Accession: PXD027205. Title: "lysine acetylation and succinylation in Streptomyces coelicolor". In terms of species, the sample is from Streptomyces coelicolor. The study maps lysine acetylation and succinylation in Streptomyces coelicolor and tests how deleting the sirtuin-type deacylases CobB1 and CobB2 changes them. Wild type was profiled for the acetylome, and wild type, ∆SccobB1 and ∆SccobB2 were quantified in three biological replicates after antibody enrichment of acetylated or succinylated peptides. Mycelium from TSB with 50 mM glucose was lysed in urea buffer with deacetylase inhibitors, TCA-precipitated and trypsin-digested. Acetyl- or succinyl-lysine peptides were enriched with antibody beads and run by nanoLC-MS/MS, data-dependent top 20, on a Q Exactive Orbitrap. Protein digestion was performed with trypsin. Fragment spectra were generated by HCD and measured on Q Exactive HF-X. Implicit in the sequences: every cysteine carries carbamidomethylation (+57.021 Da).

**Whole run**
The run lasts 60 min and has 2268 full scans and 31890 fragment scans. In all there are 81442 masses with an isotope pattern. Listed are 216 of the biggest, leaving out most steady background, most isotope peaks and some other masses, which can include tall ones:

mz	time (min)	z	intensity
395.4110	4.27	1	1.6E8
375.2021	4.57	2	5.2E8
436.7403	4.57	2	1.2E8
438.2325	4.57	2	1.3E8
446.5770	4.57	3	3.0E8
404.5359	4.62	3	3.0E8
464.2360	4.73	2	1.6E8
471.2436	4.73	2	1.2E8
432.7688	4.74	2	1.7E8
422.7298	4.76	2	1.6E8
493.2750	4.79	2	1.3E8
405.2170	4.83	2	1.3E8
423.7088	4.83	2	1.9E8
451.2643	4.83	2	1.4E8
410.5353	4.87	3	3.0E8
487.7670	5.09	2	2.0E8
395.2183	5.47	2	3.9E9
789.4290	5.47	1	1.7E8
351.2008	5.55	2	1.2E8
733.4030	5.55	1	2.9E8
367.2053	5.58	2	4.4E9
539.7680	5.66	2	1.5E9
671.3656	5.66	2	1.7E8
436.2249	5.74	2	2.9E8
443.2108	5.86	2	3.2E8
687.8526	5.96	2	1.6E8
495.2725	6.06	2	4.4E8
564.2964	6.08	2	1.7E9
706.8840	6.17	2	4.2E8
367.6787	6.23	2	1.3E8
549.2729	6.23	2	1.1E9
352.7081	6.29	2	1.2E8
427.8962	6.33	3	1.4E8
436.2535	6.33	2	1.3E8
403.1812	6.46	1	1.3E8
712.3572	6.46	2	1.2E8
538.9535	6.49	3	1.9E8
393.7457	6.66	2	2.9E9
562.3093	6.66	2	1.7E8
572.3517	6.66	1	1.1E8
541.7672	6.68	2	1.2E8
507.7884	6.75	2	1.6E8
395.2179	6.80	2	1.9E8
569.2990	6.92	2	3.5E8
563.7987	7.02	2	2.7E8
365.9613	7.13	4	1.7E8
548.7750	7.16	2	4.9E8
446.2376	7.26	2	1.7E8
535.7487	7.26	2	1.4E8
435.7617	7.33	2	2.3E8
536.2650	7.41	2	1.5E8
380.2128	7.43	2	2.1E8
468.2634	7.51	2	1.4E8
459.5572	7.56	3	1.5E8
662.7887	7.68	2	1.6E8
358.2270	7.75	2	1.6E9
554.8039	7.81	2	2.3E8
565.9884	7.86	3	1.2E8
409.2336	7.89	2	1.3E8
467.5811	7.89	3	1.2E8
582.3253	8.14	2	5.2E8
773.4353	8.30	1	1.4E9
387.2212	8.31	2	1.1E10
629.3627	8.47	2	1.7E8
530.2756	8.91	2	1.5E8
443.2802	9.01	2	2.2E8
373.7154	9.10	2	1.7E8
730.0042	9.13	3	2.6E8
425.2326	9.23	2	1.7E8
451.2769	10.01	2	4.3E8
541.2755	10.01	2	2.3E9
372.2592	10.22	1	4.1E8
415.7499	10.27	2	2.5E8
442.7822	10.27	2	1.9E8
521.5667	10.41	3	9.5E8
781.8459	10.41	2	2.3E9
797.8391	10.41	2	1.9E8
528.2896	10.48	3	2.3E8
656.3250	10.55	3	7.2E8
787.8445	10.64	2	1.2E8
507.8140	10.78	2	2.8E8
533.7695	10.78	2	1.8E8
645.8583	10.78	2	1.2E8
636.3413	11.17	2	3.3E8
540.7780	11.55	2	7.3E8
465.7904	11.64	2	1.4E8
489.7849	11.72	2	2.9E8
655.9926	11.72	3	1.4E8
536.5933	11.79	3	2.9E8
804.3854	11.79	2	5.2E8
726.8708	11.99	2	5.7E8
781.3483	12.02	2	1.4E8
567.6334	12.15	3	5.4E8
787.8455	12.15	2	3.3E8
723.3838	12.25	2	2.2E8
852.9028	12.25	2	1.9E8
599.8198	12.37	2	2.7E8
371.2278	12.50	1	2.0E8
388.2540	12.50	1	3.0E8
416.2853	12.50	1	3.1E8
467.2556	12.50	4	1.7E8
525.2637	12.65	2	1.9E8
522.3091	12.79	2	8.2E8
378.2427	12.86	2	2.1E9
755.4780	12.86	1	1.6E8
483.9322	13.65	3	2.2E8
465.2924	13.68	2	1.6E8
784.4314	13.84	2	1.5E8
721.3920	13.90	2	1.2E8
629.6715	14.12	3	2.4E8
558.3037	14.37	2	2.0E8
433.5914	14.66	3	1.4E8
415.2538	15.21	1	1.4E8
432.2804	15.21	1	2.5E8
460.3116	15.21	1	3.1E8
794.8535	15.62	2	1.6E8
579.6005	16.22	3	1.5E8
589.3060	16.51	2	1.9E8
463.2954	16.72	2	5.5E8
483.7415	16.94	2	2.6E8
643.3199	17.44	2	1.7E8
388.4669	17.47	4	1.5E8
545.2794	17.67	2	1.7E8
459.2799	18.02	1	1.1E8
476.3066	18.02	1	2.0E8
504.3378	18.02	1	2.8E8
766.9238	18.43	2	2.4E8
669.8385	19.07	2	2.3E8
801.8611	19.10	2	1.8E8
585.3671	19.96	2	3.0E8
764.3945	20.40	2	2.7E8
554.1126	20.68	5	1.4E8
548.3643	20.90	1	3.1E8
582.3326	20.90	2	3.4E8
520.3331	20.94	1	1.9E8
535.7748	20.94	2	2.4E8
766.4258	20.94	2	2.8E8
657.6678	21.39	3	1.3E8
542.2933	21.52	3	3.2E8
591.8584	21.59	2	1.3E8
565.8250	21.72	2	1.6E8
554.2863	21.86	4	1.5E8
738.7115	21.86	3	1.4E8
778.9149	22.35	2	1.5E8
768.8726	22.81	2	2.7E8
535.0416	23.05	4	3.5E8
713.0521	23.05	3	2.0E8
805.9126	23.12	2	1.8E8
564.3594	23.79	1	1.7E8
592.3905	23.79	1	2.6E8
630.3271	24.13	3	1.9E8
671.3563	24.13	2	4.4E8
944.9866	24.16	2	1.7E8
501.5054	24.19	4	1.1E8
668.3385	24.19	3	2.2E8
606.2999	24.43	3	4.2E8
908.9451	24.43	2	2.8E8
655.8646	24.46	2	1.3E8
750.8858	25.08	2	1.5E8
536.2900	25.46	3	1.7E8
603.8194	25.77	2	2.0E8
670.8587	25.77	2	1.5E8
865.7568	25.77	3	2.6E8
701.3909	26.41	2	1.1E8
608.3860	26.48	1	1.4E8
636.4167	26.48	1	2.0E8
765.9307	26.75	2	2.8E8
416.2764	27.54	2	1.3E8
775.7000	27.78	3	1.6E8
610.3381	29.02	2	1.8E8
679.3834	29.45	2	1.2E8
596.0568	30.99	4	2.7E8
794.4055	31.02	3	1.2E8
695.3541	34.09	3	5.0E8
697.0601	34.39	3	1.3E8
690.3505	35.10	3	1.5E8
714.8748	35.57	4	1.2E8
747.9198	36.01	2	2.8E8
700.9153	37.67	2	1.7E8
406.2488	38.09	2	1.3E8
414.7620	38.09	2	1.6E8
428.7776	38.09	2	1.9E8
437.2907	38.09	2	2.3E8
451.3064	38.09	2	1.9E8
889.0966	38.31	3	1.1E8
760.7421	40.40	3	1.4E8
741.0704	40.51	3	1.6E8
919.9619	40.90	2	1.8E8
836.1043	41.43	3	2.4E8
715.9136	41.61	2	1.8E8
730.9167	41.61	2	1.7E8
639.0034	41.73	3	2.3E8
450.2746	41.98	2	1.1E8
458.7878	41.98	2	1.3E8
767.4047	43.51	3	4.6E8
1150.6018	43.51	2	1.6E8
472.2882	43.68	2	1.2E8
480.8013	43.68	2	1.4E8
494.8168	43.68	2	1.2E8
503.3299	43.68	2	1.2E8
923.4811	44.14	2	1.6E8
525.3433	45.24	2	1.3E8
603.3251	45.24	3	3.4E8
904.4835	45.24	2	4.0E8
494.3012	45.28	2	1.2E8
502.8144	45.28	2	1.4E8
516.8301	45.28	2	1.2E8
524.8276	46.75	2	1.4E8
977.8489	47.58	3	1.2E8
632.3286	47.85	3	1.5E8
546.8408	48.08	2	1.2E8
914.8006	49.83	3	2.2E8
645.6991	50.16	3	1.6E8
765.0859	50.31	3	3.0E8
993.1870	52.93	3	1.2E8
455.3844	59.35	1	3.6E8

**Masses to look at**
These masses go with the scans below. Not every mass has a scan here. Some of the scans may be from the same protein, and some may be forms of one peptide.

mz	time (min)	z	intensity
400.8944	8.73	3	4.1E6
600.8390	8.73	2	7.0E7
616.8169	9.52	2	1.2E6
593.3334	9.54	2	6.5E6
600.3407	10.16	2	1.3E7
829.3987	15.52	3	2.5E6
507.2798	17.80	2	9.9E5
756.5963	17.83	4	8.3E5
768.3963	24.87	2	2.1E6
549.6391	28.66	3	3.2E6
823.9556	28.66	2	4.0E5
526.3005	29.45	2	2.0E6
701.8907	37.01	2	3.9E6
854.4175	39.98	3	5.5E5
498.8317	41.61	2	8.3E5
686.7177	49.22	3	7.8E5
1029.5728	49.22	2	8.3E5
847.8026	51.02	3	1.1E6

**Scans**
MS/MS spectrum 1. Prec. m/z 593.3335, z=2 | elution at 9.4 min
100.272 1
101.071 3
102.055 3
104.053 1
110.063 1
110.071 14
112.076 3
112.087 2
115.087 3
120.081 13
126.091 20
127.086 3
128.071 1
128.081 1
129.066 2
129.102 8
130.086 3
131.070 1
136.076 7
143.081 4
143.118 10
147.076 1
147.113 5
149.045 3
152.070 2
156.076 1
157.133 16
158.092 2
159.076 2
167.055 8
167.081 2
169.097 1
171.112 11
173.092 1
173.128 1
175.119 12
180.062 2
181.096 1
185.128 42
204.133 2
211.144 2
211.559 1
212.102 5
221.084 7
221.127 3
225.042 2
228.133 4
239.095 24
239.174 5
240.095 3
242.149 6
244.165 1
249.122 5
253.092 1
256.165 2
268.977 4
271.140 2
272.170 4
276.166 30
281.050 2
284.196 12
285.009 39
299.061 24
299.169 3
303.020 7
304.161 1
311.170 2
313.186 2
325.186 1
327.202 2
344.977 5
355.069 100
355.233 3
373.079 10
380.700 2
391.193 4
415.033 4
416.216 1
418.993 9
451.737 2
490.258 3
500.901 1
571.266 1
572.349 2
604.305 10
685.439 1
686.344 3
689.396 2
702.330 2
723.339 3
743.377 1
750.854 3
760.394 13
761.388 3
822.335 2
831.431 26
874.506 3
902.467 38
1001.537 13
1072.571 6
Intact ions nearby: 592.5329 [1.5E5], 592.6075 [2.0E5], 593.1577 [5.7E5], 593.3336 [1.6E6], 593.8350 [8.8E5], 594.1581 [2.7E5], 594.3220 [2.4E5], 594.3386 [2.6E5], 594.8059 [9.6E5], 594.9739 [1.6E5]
Proposed sequence: IAVAAK[Formyl]NVDTR, 0.90
From: Cobalamin biosynthesis protein (cobN, Q9RJ19)
Ions assigned: 112.087 is imm(R-17); 157.133 is a2; 158.092 is y1-17; 175.119 is y1; 185.128 is b2; 242.149 is int AVA; 276.166 is y2; 284.196 is b3; 299.169 is int AAK[Formyl]; 313.186 is int AVAA; 355.233 is b4; 380.700 is y6^2; 391.193 is y3; 416.216 is y7^2; 451.737 is y8^2; 490.258 is y4; 604.305 is y5; 760.394 is y6; 831.431 is y7; 902.467 is y8; 1001.537 is y9; 1072.571 is y10

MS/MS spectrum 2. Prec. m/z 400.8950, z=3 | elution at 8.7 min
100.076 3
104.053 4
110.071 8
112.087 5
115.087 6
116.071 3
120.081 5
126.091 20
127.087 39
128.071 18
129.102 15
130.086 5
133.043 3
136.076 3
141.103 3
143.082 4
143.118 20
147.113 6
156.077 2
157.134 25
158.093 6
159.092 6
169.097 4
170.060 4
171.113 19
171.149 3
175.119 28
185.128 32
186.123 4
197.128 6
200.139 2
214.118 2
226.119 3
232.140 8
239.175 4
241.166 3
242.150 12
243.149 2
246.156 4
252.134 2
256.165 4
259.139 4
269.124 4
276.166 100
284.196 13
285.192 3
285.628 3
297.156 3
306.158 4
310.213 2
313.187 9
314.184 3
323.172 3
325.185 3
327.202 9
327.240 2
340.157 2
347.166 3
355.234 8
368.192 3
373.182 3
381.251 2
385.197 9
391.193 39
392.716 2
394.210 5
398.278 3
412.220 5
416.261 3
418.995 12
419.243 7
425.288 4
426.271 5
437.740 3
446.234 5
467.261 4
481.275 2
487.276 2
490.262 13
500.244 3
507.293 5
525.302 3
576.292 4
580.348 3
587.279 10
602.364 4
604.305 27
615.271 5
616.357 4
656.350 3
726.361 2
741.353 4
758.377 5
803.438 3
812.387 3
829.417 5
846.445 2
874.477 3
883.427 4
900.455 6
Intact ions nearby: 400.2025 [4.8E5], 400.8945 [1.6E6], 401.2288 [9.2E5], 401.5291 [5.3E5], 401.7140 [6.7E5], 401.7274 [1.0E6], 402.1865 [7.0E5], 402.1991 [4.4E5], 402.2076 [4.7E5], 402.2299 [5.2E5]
Against scan 1, this peptide measures about 15.01 Da heavier. The peaks in common include scan 1's b2, b3, b4, y1, y2, y3, y4 and y5. Moved by the same mass: scan 1's y7 to 846.445.
Proposed sequence: IAVAAK[Carbamyl]NVDTR, 0.90
From: Cobalamin biosynthesis protein (cobN, Q9RJ19)
Ions assigned: 112.087 is imm(R-17); 115.087 is int AA-28; 143.082 is int AA; 143.118 is int AV-28; 157.134 is a2; 158.093 is y1-17; 171.113 is int AV; 175.119 is y1; 185.128 is b2; 186.123 is int NV-28; 214.118 is int NV; 242.150 is int AVA; 259.139 is y2-17; 276.166 is y2; 284.196 is b3; 313.187 is int AVAA; 314.184 is int AAK[Carbamyl]; 327.240 is a4; 355.234 is b4; 373.182 is y3-18; 391.193 is y3; 398.278 is a5; 426.271 is b5; 490.262 is y4; 500.244 is int K[Carbamyl]NVD; 580.348 is b6-17; 587.279 is y5-17; 604.305 is y5; 758.377 is y6-17; 829.417 is y7-17; 846.445 is y7; 900.455 is y8-17

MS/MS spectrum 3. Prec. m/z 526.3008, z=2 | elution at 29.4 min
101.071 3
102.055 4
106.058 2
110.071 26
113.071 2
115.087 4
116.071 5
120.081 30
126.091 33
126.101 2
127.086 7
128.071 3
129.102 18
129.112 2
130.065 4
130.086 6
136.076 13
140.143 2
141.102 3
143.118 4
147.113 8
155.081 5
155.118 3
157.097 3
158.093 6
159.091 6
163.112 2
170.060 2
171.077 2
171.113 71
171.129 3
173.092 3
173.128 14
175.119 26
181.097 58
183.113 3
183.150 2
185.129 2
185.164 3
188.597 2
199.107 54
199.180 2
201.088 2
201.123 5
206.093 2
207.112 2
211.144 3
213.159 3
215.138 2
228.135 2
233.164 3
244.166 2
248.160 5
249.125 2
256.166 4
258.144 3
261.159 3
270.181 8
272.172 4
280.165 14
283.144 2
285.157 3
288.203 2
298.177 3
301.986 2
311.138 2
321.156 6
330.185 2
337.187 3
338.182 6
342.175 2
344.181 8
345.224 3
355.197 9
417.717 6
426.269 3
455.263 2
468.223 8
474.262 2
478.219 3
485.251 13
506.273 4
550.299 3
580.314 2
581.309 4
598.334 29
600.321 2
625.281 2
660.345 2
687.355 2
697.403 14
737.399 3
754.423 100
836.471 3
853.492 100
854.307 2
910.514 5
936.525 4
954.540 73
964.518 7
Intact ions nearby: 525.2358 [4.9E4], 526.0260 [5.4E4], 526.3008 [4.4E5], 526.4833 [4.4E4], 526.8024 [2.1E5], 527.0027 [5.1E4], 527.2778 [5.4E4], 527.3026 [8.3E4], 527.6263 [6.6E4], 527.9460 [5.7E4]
Proposed sequence: PTVGVLFYR, 0.99
From: Cobalamin biosynthesis protein (cobN, Q9RJ19)
Ions assigned: 120.081 is imm(F); 129.102 is int VG-28; 129.112 is imm(R); 136.076 is imm(Y); 157.097 is int VG; 158.093 is y1-17; 171.113 is a2; 173.128 is int TV-28; 175.119 is y1; 181.097 is b2-18; 183.113 is int TV-18; 185.164 is int VL-28; 199.107 is b2; 201.123 is int TV; 213.159 is int VL; 233.164 is int LF-28; 256.166 is int VGV; 258.144 is int TVG; 261.159 is int LF; 270.181 is a3; 280.165 is b3-18; 283.144 is int FY-28; 298.177 is b3; 311.138 is int FY; 321.156 is y2-17; 337.187 is b4-18; 338.182 is y2; 355.197 is b4; 468.223 is y3-17; 485.251 is y3; 581.309 is y4-17; 598.334 is y4; 697.403 is y5; 737.399 is y6-17; 754.423 is y6; 836.471 is y7-17; 853.492 is y7; 936.525 is y8-18; 954.540 is y8

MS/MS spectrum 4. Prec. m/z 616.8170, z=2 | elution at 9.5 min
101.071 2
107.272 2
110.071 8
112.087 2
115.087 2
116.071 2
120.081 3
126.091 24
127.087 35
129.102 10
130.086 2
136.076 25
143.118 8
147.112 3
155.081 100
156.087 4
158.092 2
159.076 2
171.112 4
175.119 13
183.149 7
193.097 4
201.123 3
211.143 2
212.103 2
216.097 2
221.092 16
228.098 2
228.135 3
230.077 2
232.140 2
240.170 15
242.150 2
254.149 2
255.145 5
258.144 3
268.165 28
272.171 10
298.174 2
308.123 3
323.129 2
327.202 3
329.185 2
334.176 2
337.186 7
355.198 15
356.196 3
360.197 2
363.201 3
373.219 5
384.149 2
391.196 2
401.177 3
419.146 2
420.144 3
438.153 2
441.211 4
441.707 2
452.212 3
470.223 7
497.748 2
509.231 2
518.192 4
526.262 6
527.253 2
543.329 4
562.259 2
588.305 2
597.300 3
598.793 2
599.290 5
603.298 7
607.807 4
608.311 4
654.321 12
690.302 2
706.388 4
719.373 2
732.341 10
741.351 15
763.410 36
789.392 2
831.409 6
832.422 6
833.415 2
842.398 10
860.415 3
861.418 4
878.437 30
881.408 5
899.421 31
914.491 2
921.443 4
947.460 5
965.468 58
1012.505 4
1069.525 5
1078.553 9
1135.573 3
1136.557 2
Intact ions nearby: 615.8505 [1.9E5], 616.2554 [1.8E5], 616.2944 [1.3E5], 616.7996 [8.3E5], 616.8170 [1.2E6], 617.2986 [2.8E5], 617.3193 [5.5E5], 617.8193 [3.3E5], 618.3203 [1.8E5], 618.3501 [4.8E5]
Proposed sequence: no confident match

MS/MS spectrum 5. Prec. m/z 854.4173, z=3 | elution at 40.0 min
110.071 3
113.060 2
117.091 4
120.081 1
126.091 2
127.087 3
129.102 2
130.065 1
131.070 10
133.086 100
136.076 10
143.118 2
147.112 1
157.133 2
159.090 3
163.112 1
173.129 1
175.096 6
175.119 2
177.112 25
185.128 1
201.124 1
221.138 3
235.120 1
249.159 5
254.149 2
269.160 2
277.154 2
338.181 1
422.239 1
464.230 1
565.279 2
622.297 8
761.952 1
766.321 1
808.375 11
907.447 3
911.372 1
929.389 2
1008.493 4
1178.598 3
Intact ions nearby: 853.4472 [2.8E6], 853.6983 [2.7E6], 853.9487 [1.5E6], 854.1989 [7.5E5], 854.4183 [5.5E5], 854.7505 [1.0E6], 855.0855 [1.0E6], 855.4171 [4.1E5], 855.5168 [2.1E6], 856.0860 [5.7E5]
Proposed sequence: YLSDTGEYPK[Acetyl]SVGLTVWGTSAMR selected as M+1, 0.99
From: Cobalamin biosynthesis protein (cobN, Q9RJ19)
Ions assigned: 126.091 is imm(K(ac)-17); 136.076 is imm(Y); 143.118 is imm(K(ac)); 159.090 is imm(W); 175.119 is y1; 249.159 is a2; 277.154 is b2; 464.230 is y4; 565.279 is y5; 622.297 is y6; 766.321 is b7; 808.375 is y7; 907.447 is y8; 911.372 is b8-18; 929.389 is b8; 1008.493 is y9; 1178.598 is y11

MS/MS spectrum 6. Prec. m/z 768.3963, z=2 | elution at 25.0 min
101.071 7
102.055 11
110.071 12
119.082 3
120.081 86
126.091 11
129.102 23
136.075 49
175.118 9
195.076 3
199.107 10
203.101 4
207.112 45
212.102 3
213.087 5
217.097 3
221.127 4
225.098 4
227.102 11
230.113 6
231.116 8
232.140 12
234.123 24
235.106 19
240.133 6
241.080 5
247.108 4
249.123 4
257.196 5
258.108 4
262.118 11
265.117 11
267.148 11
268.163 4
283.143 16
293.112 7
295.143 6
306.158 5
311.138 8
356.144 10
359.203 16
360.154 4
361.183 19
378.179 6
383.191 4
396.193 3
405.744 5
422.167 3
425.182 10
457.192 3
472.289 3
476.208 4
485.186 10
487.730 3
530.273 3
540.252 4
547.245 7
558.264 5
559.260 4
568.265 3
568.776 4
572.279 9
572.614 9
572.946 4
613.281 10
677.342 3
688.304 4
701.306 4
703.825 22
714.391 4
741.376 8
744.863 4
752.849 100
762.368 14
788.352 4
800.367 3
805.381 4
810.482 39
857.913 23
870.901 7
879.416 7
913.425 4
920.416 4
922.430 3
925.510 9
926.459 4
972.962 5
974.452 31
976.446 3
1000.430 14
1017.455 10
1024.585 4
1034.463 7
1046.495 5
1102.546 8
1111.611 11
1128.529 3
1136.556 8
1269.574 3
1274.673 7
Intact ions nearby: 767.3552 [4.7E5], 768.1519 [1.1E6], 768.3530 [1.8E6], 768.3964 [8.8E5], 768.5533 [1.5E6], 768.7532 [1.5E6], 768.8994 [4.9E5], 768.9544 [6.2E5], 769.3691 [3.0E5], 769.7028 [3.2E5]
Proposed sequence: NFYSVDPK[Acetyl]AIPSR, 0.90
From: Cobalamin biosynthesis protein (cobN, Q9RJ19)
Ions assigned: 120.081 is imm(F); 126.091 is imm(K(ac)-17); 136.075 is imm(Y); 175.118 is y1; 234.123 is a2; 262.118 is b2; 359.203 is y3; 383.191 is int DPK[Acetyl]; 405.744 is y7^2; 425.182 is b3; 472.289 is y4; 810.482 is y7; 925.510 is y8; 976.446 is b8-17; 1024.585 is y9; 1046.495 is b9-18; 1111.611 is y10; 1274.673 is y11

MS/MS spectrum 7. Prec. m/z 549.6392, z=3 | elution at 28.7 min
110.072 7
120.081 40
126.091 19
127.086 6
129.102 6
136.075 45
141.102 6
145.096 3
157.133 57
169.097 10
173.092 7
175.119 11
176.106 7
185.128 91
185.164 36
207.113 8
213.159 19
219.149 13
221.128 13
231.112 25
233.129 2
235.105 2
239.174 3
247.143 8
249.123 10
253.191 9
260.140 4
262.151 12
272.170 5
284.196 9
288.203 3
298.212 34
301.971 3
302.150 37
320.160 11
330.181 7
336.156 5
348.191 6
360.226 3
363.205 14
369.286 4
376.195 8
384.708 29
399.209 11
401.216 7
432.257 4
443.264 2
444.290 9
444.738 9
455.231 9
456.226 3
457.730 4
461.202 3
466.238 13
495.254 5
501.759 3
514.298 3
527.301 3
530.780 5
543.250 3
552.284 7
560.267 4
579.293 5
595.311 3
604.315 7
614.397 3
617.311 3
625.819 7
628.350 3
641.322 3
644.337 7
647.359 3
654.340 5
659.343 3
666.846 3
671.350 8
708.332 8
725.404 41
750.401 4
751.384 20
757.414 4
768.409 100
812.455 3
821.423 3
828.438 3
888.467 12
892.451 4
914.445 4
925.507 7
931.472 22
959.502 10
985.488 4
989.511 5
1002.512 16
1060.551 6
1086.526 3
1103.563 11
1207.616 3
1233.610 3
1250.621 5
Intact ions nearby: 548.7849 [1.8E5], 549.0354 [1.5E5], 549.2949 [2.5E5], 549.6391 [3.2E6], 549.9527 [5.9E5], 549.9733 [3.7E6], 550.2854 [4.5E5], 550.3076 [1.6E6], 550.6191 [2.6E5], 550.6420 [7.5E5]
Proposed sequence: LALVFTAYPTK[Carbamyl]HSR, 0.85
From: Cobalamin biosynthesis protein (cobN, Q9RJ19)
Ions assigned: 110.072 is imm(H); 120.081 is imm(F); 136.075 is imm(Y); 145.096 is int TA-28; 157.133 is a2; 173.092 is int TA; 175.119 is y1; 185.128 is b2; 185.164 is int LV-28; 207.113 is int AY-28; 213.159 is int LV; 219.149 is int VF-28; 221.128 is int FT-28; 231.112 is int FT-18; 235.105 is int AY; 247.143 is int VF; 249.123 is int FT; 262.151 is y2; 284.196 is int ALV; 298.212 is b3; 302.150 is int FTA-18; 320.160 is int FTA; 330.181 is int VFT-18; 336.156 is int TAY; 348.191 is int VFT; 360.226 is int LVF; 376.195 is y6-17^2; 384.708 is y6^2; 399.209 is y3; 457.730 is y7-17^2; 466.238 is y7^2; 501.759 is y8^2; 552.284 is y9^2; 625.819 is y10^2; 671.350 is y5; 750.401 is y6-18; 751.384 is y6-17; 768.409 is y6; 914.445 is y7-17; 931.472 is y7; 985.488 is y8-17; 1002.512 is y8; 1086.526 is y9-17; 1103.563 is y9; 1233.610 is y10-17; 1250.621 is y10

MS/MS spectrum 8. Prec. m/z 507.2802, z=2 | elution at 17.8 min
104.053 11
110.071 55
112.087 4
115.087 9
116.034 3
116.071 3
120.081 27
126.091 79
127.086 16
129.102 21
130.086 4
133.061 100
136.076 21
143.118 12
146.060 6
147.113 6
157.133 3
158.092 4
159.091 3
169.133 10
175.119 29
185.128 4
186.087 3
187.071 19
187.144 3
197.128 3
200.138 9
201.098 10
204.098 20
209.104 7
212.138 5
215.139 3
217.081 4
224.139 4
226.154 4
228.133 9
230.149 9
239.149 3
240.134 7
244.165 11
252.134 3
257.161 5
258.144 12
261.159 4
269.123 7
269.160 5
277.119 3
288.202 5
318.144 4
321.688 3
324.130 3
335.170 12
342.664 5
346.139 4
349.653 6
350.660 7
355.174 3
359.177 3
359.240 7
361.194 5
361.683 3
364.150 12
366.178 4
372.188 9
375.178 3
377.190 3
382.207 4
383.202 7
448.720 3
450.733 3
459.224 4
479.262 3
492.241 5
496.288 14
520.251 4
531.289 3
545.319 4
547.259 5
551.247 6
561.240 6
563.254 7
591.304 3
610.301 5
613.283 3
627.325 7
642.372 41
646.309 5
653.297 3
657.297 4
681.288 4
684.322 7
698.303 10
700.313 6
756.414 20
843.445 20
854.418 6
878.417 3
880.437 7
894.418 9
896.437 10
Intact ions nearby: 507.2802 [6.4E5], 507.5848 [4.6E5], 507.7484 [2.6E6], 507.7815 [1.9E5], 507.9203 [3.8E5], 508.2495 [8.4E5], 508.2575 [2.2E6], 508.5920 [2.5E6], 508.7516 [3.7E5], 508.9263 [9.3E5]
Proposed sequence: K[Acetyl]SNPWALR, 0.99
From: Cobalamin biosynthesis protein (cobN, Q9RJ19)
Ions assigned: 112.087 is imm(R-17); 126.091 is imm(K(ac)-17); 143.118 is a1; 158.092 is y1-17; 159.091 is imm(W); 175.119 is y1; 230.149 is a2; 240.134 is b2-18; 258.144 is b2; 288.202 is y2; 321.688 is y5^2; 359.240 is y3; 372.188 is b3; 545.319 is y4; 642.372 is y5; 756.414 is y6; 843.445 is y7

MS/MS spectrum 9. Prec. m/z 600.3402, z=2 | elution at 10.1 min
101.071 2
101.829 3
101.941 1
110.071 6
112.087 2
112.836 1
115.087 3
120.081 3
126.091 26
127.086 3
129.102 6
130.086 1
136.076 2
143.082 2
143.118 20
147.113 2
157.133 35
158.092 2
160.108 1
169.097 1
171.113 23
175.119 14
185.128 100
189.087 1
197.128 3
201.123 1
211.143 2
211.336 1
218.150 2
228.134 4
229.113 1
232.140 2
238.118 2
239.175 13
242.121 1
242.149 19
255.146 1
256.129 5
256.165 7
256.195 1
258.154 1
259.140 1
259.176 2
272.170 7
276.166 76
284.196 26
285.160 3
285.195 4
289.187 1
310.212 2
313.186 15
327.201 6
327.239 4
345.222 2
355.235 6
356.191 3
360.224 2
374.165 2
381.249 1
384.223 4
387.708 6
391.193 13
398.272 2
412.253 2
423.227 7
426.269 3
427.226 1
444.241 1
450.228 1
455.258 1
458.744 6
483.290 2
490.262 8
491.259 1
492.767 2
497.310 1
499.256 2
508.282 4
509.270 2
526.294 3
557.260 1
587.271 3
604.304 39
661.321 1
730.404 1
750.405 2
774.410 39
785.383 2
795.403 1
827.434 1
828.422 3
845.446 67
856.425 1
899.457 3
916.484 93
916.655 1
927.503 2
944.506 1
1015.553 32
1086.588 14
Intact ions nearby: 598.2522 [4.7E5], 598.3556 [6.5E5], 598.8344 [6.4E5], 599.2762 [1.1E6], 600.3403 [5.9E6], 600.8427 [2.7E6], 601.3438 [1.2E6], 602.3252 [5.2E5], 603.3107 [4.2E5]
Compared with scan 2, the neutral mass is about 1.00 Da lighter. Recurring here: that scan's b3, b4, b5, y1, y2, y3, y4 and y5. Moved by the same mass: that scan's y7 to 845.446.
Proposed sequence: IAVAAK[Acetyl]NVDTR, 0.99
From: Cobalamin biosynthesis protein (cobN, Q9RJ19)
Ions assigned: 112.087 is imm(R-17); 115.087 is int AA-28; 126.091 is imm(K(ac)-17); 143.082 is int AA; 143.118 is imm(K(ac)); 157.133 is a2; 158.092 is y1-17; 171.113 is int AV; 175.119 is y1; 185.128 is b2; 242.149 is int AK[Acetyl]; 258.154 is y2-18; 259.140 is y2-17; 276.166 is y2; 284.196 is b3; 313.186 is int AAK[Acetyl]; 327.239 is a4; 355.235 is b4; 356.191 is int AK[Acetyl]N; 374.165 is y3-17; 384.223 is int K[Acetyl]NV; 387.708 is y6^2; 391.193 is y3; 412.253 is int VAAK[Acetyl]; 423.227 is y7^2; 426.269 is b5; 450.228 is y8-17^2; 455.258 is int AK[Acetyl]NV; 458.744 is y8^2; 490.262 is y4; 508.282 is y9^2; 604.304 is y5; 774.410 is y6; 827.434 is y7-18; 828.422 is y7-17; 845.446 is y7; 899.457 is y8-17; 916.484 is y8; 1015.553 is y9; 1086.588 is y10

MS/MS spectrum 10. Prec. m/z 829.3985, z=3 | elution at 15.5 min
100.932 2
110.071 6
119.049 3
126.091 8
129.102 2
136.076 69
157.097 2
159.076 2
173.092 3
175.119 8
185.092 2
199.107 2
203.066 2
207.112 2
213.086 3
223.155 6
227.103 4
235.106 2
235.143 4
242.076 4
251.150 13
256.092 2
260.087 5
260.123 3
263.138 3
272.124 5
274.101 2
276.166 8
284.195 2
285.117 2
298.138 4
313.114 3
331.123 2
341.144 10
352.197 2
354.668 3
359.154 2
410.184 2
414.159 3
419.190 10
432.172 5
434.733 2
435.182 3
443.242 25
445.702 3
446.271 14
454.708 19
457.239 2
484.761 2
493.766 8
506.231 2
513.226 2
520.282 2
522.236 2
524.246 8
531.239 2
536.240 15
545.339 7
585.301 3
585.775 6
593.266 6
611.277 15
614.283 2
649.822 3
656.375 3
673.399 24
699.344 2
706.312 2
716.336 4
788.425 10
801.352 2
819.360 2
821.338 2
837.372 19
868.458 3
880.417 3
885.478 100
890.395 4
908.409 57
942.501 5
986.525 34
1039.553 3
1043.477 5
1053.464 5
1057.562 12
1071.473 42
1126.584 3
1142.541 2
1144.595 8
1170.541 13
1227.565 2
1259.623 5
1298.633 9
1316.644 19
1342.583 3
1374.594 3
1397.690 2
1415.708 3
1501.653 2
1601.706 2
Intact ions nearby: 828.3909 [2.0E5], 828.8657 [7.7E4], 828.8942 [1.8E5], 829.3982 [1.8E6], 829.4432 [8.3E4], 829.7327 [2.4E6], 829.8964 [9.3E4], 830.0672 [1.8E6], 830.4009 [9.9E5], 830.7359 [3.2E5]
Proposed sequence: HLTGDSPEAYVGDSATPDQVK[Acetyl]TR, 0.99
From: Cobalamin biosynthesis protein (cobN, Q9RJ19)
Ions assigned: 110.071 is imm(H); 126.091 is imm(K(ac)-17); 129.102 is int VG-28; 136.076 is imm(Y); 157.097 is int VG; 159.076 is int TG; 173.092 is int AT; 175.119 is y1; 185.092 is int SP; 199.107 is int TP; 203.066 is int DS; 207.112 is int AY-28; 213.086 is int PD; 223.155 is a2; 227.103 is int PE; 235.106 is int AY; 235.143 is int YV-28; 242.076 is int GDS-18; 251.150 is b2; 256.092 is int TGD-18; 260.087 is int GDS; 260.123 is int SAT; 263.138 is int YV; 272.124 is int VGD; 274.101 is int TGD; 276.166 is y2; 298.138 is int PEA; 331.123 is int GDSA; 341.144 is int PDQ; 352.197 is b3; 354.668 is b7^2; 359.154 is int VGDS; 410.184 is b8-18^2; 419.190 is b8^2; 434.733 is y7-17^2; 443.242 is y7^2; 445.702 is b9-18^2; 446.271 is y3; 454.708 is b9^2; 484.761 is y8-18^2; 493.766 is y8^2; 506.231 is b5-18; 520.282 is y9-18^2; 524.246 is b5; 536.240 is b10^2; 545.339 is y4; 585.775 is b11^2; 593.266 is b6-18; 611.277 is b6; 614.283 is b12^2; 649.822 is y12-18^2; 656.375 is y5-17; 673.399 is y5; 706.312 is b14-18^2; 788.425 is y6; 801.352 is b16^2; 819.360 is b8-18; 837.372 is b8; 868.458 is y7-17; 880.417 is a9; 885.478 is y7; 890.395 is b9-18; 908.409 is b9; 986.525 is y8; 1039.553 is y9-18; 1043.477 is a10; 1053.464 is b10-18; 1057.562 is y9; 1071.473 is b10; 1126.584 is y10-18; 1142.541 is a11; 1144.595 is y10; 1170.541 is b11; 1227.565 is b12; 1259.623 is y11; 1298.633 is y12-18; 1316.644 is y12; 1342.583 is b13; 1397.690 is y13-18; 1415.708 is y13; 1601.706 is b16

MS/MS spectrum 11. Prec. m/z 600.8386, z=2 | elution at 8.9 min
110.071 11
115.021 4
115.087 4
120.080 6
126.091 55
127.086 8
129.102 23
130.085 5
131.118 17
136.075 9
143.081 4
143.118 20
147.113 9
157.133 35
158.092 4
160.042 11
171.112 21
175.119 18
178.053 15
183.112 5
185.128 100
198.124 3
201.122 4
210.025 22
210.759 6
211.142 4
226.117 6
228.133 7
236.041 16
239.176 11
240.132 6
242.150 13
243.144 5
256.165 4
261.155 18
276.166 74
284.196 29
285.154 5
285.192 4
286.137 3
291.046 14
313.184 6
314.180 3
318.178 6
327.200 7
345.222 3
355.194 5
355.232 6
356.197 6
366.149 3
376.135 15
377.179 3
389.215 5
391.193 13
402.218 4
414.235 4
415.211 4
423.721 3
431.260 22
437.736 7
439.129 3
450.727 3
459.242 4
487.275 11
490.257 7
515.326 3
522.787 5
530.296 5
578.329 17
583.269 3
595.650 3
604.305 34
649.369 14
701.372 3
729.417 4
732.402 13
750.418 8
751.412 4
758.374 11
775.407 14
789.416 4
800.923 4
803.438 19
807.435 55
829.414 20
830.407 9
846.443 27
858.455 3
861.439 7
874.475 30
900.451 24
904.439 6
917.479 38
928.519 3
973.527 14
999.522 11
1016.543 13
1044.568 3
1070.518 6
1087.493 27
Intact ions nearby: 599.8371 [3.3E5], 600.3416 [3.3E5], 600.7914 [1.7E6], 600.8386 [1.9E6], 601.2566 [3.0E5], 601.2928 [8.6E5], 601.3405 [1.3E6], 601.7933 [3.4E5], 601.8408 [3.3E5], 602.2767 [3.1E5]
Same neutral mass and time as scan 2, whose b2, b3, b4, y2, y3, y4, y5 and y7 are here too. So this is probably the same peptide, although on its own this scan gives no match.
Proposed sequence: none found

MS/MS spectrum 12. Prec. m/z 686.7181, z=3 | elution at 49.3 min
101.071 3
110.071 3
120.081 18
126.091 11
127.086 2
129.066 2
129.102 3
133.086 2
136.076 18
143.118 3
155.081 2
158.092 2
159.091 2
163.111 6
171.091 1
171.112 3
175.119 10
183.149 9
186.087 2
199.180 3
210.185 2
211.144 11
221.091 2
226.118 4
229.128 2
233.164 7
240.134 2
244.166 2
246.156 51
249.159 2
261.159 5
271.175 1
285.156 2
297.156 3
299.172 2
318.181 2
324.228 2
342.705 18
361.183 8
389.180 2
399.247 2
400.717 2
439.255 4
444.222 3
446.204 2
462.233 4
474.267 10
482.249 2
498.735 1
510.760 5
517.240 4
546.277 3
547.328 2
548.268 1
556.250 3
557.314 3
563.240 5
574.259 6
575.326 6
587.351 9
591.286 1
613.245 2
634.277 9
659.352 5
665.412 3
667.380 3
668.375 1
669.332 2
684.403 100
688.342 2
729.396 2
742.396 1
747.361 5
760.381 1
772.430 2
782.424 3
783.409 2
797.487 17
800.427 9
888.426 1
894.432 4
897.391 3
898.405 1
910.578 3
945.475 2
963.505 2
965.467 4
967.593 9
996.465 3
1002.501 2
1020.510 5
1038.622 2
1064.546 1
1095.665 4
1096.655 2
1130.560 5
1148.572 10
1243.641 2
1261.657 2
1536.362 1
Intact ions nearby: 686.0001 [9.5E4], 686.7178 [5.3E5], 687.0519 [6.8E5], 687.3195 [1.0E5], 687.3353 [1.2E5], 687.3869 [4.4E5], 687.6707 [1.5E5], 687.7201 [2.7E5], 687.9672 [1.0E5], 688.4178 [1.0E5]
Proposed sequence: IFGSK[Acetyl]PGAYGAGLLPLIDAR, 0.99
From: Cobalamin biosynthesis protein (cobN, Q9RJ19)
Ions assigned: 101.071 is int GA-28; 120.081 is imm(F); 126.091 is imm(K(ac)-17); 127.086 is int PG-28; 129.066 is int GA; 136.076 is imm(Y); 143.118 is imm(K(ac)); 155.081 is int PG; 158.092 is y1-17; 171.112 is int GL; 175.119 is y1; 183.149 is int LP-28; 186.087 is int GAG; 211.144 is int LP; 221.091 is int YG; 226.118 is int PGA; 229.128 is y2-17; 233.164 is a2; 246.156 is y2; 261.159 is b2; 299.172 is int GAGL; 318.181 is b3; 324.228 is int LLP; 342.705 is y6^2; 361.183 is y3; 389.180 is int PGAY; 399.247 is y7^2; 400.717 is b8^2; 439.255 is int PLID; 446.204 is int PGAYG; 462.233 is int FGSK[Acetyl]; 474.267 is y4; 482.249 is b9^2; 510.760 is b10^2; 517.240 is int PGAYGA; 546.277 is b11^2; 587.351 is y5; 667.380 is y6-17; 684.403 is y6; 729.396 is b7; 772.430 is a8; 782.424 is b8-18; 783.409 is b8-17; 797.487 is y7; 800.427 is b8; 910.578 is y8; 945.475 is b9-18; 967.593 is y9; 1002.501 is b10-18; 1020.510 is b10; 1038.622 is y10; 1130.560 is b12-18; 1148.572 is b12; 1243.641 is b13-18; 1261.657 is b13

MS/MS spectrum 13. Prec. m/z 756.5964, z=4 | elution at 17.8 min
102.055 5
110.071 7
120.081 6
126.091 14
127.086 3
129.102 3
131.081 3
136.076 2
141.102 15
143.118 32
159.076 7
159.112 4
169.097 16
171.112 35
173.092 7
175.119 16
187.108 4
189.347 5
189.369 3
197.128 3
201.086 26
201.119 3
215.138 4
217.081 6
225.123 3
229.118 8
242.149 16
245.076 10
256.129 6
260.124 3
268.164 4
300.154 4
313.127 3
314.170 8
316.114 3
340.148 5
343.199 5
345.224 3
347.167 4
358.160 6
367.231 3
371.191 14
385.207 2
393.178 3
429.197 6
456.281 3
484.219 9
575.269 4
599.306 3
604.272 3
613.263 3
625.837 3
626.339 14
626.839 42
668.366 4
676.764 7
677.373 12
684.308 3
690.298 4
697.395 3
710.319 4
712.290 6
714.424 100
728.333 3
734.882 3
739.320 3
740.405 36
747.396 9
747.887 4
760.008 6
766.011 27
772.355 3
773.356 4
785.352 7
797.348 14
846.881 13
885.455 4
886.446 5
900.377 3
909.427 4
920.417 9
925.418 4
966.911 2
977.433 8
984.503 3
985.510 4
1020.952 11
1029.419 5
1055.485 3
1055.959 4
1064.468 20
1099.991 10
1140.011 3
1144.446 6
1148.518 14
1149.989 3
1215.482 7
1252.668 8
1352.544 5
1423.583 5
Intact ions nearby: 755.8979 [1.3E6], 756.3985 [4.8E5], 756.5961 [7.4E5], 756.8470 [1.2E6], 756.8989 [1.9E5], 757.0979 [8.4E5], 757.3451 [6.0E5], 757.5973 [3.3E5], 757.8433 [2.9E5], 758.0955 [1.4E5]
Proposed sequence: AVAELDEPASSNFVK[Acetyl]AHADEDTAEHGDR, 0.99
From: Cobalamin biosynthesis protein (cobN, Q9RJ19)
Ions assigned: 102.055 is imm(E); 110.071 is imm(H); 120.081 is imm(F); 126.091 is imm(K(ac)-17); 143.118 is a2; 171.112 is b2; 175.119 is y1; 242.149 is b3; 256.129 is int PAS; 300.154 is int VAE; 314.170 is int AEL; 316.114 is int ADE; 340.148 is int ELD-18; 343.199 is a4; 347.167 is y3; 358.160 is int ELD; 371.191 is b4; 393.178 is y7^2; 429.197 is int AELD; 484.219 is y4; 599.306 is b6; 604.272 is int PASSNF; 613.263 is y5; 684.308 is y6; 712.290 is y13^2; 766.011 is y21^3; 785.352 is y7; 797.348 is y14^2; 846.881 is y15^2; 900.377 is y8; 920.417 is y16^2; 977.433 is y17^2; 1020.952 is y18^2; 1029.419 is y9; 1055.959 is y19-17^2; 1064.468 is y19^2; 1099.991 is y20^2; 1140.011 is y21-17^2; 1144.446 is y10; 1148.518 is y21^2; 1215.482 is y11; 1352.544 is y12; 1423.583 is y13

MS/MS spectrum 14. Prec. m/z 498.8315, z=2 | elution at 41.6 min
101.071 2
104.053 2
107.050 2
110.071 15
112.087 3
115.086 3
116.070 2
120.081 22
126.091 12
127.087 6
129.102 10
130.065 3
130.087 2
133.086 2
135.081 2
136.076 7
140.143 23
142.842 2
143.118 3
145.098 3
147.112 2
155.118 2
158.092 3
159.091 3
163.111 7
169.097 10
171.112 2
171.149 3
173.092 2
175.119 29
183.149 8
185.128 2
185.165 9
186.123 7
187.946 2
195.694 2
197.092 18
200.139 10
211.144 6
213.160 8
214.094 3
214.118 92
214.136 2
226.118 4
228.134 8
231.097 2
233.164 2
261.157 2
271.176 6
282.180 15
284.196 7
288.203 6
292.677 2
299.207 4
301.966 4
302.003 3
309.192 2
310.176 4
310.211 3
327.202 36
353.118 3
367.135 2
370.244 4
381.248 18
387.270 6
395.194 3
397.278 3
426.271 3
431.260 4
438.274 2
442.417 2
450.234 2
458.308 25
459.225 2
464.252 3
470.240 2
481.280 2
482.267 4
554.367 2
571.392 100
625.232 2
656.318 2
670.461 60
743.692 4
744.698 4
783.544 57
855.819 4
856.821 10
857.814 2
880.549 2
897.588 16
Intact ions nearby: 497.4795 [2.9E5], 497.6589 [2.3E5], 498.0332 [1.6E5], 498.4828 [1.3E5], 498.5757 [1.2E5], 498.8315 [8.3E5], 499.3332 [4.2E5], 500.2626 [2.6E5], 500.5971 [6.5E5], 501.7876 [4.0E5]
Proposed sequence: VNLVLAVLR, 0.99
From: Cobalamin biosynthesis protein (cobN, Q9RJ19)
Ions assigned: 112.087 is imm(R-17); 143.118 is int AV-28; 158.092 is y1-17; 171.112 is int AV; 175.119 is y1; 185.128 is int LA; 185.165 is int LV-28; 186.123 is a2; 197.092 is b2-17; 200.139 is int NL-28; 213.160 is int LV; 214.118 is b2; 228.134 is int NL; 271.176 is y2-17; 284.196 is int VLA; 288.203 is y2; 299.207 is a3; 309.192 is b3-18; 310.176 is b3-17; 327.202 is b3; 370.244 is y3-17; 387.270 is y3; 397.278 is int LVLA; 426.271 is b4; 458.308 is y4; 554.367 is y5-17; 571.392 is y5; 670.461 is y6; 783.544 is y7; 897.588 is y8

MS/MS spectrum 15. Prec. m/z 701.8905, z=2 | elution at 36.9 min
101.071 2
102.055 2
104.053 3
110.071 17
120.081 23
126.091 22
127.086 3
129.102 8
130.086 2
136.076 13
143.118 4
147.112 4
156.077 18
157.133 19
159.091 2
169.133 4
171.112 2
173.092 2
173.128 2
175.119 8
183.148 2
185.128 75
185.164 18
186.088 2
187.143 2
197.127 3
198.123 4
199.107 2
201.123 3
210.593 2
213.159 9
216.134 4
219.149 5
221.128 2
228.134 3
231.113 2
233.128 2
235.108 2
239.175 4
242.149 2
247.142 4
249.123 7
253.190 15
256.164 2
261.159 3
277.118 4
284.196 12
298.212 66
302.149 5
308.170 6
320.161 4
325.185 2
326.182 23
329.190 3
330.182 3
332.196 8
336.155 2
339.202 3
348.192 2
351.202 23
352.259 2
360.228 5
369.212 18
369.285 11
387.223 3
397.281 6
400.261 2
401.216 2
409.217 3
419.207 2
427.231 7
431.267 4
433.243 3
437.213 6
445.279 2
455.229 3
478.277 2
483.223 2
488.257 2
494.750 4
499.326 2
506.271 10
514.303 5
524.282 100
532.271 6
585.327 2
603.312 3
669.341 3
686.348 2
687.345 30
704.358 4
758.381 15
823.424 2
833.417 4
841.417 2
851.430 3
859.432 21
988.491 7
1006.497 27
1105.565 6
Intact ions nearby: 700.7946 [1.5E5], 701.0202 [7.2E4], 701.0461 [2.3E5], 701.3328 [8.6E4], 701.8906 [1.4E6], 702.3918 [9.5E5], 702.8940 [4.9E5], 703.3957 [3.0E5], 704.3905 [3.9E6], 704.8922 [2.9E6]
Against scan 7, this peptide measures about 244.13 Da lighter. Recurring here: that scan's b2 and b3. Moved by the same mass: scan 7's y5 to 427.231 (y3 here), y6 to 524.282 (y4 here), y7 to 687.345 (y5 here), y8 to 758.381 (y6 here), y9 to 859.432 (y7 here).
Proposed sequence: LALVFTAYPTK[Acetyl]H, 0.99
From: Cobalamin biosynthesis protein (cobN, Q9RJ19)
Ions assigned: 110.071 is imm(H); 120.081 is imm(F); 126.091 is imm(K(ac)-17); 136.076 is imm(Y); 143.118 is imm(K(ac)); 156.077 is y1; 157.133 is a2; 171.112 is int PT-28; 173.092 is int TA; 185.128 is b2; 185.164 is int LV-28; 199.107 is int PT; 213.159 is int LV; 219.149 is int VF-28; 221.128 is int FT-28; 231.113 is int FT-18; 235.108 is int AY; 247.142 is int VF; 249.123 is int FT; 284.196 is int ALV; 298.212 is b3; 302.149 is int FTA-18; 308.170 is y2-18; 320.161 is int FTA; 326.182 is y2; 330.182 is int VFT-18; 336.155 is int TAY; 348.192 is int VFT; 351.202 is int PTK[Acetyl]-18; 360.228 is int LVF; 369.212 is int PTK[Acetyl]; 369.285 is a4; 397.281 is b4; 409.217 is y3-18; 427.231 is y3; 431.267 is int ALVF; 483.223 is int FTAY; 494.750 is y8-18^2; 506.271 is y4-18; 524.282 is y4; 669.341 is y5-18; 687.345 is y5; 758.381 is y6; 841.417 is y7-18; 859.432 is y7; 988.491 is y8-18; 1006.497 is y8; 1105.565 is y9

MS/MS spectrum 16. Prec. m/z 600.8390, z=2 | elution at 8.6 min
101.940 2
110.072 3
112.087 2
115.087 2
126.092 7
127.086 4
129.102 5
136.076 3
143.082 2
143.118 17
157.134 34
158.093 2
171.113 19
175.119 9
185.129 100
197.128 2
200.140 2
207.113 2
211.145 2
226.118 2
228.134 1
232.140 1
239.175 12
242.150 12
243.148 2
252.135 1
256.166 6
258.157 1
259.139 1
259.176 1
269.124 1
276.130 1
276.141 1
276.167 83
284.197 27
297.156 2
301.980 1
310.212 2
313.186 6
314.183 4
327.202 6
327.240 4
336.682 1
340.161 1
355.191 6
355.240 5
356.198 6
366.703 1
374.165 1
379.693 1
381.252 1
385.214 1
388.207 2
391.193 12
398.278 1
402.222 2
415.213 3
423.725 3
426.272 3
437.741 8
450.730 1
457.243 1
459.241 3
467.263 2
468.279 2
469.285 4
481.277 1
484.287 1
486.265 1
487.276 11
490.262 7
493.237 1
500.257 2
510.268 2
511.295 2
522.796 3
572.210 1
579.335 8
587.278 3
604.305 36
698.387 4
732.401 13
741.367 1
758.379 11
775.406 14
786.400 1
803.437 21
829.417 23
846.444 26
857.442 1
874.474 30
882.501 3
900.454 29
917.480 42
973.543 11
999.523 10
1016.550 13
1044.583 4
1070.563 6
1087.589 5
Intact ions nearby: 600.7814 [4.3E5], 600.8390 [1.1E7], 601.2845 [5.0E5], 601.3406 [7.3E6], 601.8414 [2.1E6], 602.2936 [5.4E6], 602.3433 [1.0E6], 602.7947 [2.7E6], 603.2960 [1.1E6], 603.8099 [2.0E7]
Same neutral mass and time as scan 2, whose b3, b4, b5, y2, y3, y4, y5 and y7 recur. So it is probably the same peptide, though this scan can't settle it alone.
Proposed sequence: unassigned

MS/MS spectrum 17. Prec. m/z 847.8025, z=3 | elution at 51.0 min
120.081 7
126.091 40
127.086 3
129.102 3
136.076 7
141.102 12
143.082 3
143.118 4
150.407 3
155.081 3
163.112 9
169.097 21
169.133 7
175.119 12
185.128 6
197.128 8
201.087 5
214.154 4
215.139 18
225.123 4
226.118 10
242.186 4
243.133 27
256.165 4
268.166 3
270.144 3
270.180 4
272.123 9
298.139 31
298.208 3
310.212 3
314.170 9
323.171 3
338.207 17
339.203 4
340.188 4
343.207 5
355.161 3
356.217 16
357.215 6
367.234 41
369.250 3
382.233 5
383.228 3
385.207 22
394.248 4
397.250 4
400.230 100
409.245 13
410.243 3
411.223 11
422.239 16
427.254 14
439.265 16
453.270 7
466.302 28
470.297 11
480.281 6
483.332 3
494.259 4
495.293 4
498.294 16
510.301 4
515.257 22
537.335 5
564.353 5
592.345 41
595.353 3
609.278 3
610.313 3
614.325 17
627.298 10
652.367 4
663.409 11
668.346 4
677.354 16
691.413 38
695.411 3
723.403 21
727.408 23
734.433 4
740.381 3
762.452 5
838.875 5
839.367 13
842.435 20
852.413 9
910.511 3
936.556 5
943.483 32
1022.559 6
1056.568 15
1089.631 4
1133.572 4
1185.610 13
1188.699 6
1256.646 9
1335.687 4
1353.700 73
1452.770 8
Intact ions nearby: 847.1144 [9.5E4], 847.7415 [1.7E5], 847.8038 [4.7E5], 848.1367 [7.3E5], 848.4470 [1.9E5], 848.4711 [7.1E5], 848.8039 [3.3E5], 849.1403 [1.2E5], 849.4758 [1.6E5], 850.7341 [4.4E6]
Proposed sequence: ELLAAPGAPVK[Acetyl]VPAELTDLVDGPAR, 0.99
From: Cobalamin biosynthesis protein (cobN, Q9RJ19)
Ions assigned: 126.091 is imm(K(ac)-17); 127.086 is int PG-28; 141.102 is int AP-28; 143.082 is int AA; 143.118 is imm(K(ac)); 155.081 is int PG; 169.097 is int AP; 169.133 is int PV-28; 175.119 is y1; 185.128 is int LA; 197.128 is int PV; 201.087 is int AE; 215.139 is a2; 225.123 is b2-18; 226.118 is int APG; 242.186 is int VK[Acetyl]-28; 243.133 is b2; 256.165 is int LAA; 268.166 is int APV; 270.180 is int VK[Acetyl]; 272.123 is int VDG; 298.139 is int PAE; 314.170 is int AEL; 323.171 is int PGAP; 338.207 is b3-18; 343.207 is y3; 356.217 is b3; 367.234 is int PVK[Acetyl]; 369.250 is int VK[Acetyl]V; 385.207 is int LVDG; 400.230 is y4; 409.245 is b4-18; 411.223 is int PAEL; 422.239 is int PGAPV; 427.254 is b4; 466.302 is int PVK[Acetyl]V; 470.297 is a5; 480.281 is b5-18; 498.294 is b5; 515.257 is y5; 592.345 is int PGAPVK[Acetyl]; 614.325 is y6; 627.298 is int PAELTD; 652.367 is b7; 668.346 is y13-18^2; 677.354 is y13^2; 695.411 is a8; 723.403 is b8; 727.408 is y7; 842.435 is y8; 943.483 is y9; 1022.559 is y20^2; 1056.568 is y10; 1089.631 is b11; 1185.610 is y11; 1188.699 is b12; 1256.646 is y12; 1335.687 is y13-18; 1353.700 is y13; 1452.770 is y14

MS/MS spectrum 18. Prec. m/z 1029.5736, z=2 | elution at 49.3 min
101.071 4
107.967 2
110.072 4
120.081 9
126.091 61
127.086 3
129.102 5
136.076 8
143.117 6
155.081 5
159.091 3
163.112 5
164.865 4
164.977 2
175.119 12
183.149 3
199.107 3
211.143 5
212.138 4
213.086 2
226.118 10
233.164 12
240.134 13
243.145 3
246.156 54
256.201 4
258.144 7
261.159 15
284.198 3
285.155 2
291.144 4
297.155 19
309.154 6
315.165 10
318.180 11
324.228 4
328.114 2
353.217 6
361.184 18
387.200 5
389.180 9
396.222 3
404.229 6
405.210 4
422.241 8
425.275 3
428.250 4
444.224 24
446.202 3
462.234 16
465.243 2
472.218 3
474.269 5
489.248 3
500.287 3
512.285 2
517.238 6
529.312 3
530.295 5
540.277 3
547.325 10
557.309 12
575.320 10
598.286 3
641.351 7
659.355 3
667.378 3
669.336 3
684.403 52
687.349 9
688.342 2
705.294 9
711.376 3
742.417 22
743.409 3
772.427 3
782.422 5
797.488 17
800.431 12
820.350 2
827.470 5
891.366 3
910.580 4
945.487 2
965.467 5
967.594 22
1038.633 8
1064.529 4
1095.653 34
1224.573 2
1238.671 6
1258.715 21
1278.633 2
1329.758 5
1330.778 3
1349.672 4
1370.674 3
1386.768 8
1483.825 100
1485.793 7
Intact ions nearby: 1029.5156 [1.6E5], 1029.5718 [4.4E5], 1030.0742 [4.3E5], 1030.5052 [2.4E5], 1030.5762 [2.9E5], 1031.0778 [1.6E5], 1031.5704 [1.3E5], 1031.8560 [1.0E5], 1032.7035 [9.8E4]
The same neutral mass as scan 12, in a different charge state and at about the same time. Shared peaks include that scan's y2, y3, y4, y6, y7, y8, y9 and y10.
Proposed sequence: IFGSK[Acetyl]PGAYGAGLLPLIDAR, 0.99
From: Cobalamin biosynthesis protein (cobN, Q9RJ19)
Ions assigned: 120.081 is imm(F); 126.091 is imm(K(ac)-17); 127.086 is int PG-28; 136.076 is imm(Y); 143.117 is imm(K(ac)); 155.081 is int PG; 175.119 is y1; 183.149 is int LP-28; 211.143 is int LP; 226.118 is int PGA; 233.164 is a2; 240.134 is int SK[Acetyl]-18; 246.156 is y2; 258.144 is int SK[Acetyl]; 261.159 is b2; 284.198 is int GLL; 297.155 is int GSK[Acetyl]-18; 315.165 is int GSK[Acetyl]; 318.180 is b3; 324.228 is int LLP; 361.184 is y3; 387.200 is b4-18; 389.180 is int PGAY; 396.222 is int K[Acetyl]PGA; 405.210 is b4; 446.202 is int PGAYG; 462.234 is int FGSK[Acetyl]; 474.269 is y4; 517.238 is int PGAYGA; 547.325 is a5; 557.309 is b5-18; 575.320 is b5; 667.378 is y6-17; 684.403 is y6; 711.376 is b7-18; 742.417 is y15^2; 782.422 is b8-18; 797.488 is y7; 800.431 is b8; 827.470 is y16^2; 910.580 is y8; 945.487 is b9-18; 967.594 is y9; 1038.633 is y10; 1095.653 is y11; 1258.715 is y12; 1329.758 is y13; 1386.768 is y14; 1483.825 is y15

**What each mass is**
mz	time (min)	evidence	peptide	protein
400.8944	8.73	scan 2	IAVAAK[Carbamyl]NVDTR	cobN
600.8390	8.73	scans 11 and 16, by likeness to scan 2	IAVAAK[Carbamyl]NVDTR	cobN
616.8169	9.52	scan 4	unlabelled	-
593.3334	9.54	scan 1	IAVAAK[Formyl]NVDTR	cobN
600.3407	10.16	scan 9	IAVAAK[Acetyl]NVDTR	cobN
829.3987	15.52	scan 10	HLTGDSPEAYVGDSATPDQVK[Acetyl]TR	cobN
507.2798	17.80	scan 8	K[Acetyl]SNPWALR	cobN
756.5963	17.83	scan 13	AVAELDEPASSNFVK[Acetyl]AHADEDTAEHGDR	cobN
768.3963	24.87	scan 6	NFYSVDPK[Acetyl]AIPSR	cobN
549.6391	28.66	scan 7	LALVFTAYPTK[Carbamyl]HSR	cobN
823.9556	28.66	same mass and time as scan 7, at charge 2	LALVFTAYPTK[Carbamyl]HSR	cobN
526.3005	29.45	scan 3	PTVGVLFYR	cobN
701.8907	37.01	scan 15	LALVFTAYPTK[Acetyl]H	cobN
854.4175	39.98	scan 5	YLSDTGEYPK[Acetyl]SVGLTVWGTSAMR selected as M+1	cobN
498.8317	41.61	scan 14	VNLVLAVLR	cobN
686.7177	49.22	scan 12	IFGSK[Acetyl]PGAYGAGLLPLIDAR	cobN
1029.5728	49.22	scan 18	IFGSK[Acetyl]PGAYGAGLLPLIDAR	cobN
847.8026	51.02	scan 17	ELLAAPGAPVK[Acetyl]VPAELTDLVDGPAR	cobN

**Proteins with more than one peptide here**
- Scans 1, 2, 3, 5, 6, 7, 8, 9, 10, 12, 13, 14, 15, 17 and 18: 12 peptides of Cobalamin biosynthesis protein (cobN, Q9RJ19). These scans cover residues 152-160, 332-345, 664-672, 701-725, 825-837, 854-876, 945-972, 979-998, 1038-1048, 1071-1093 and 1168-1175 of its 1217 residues.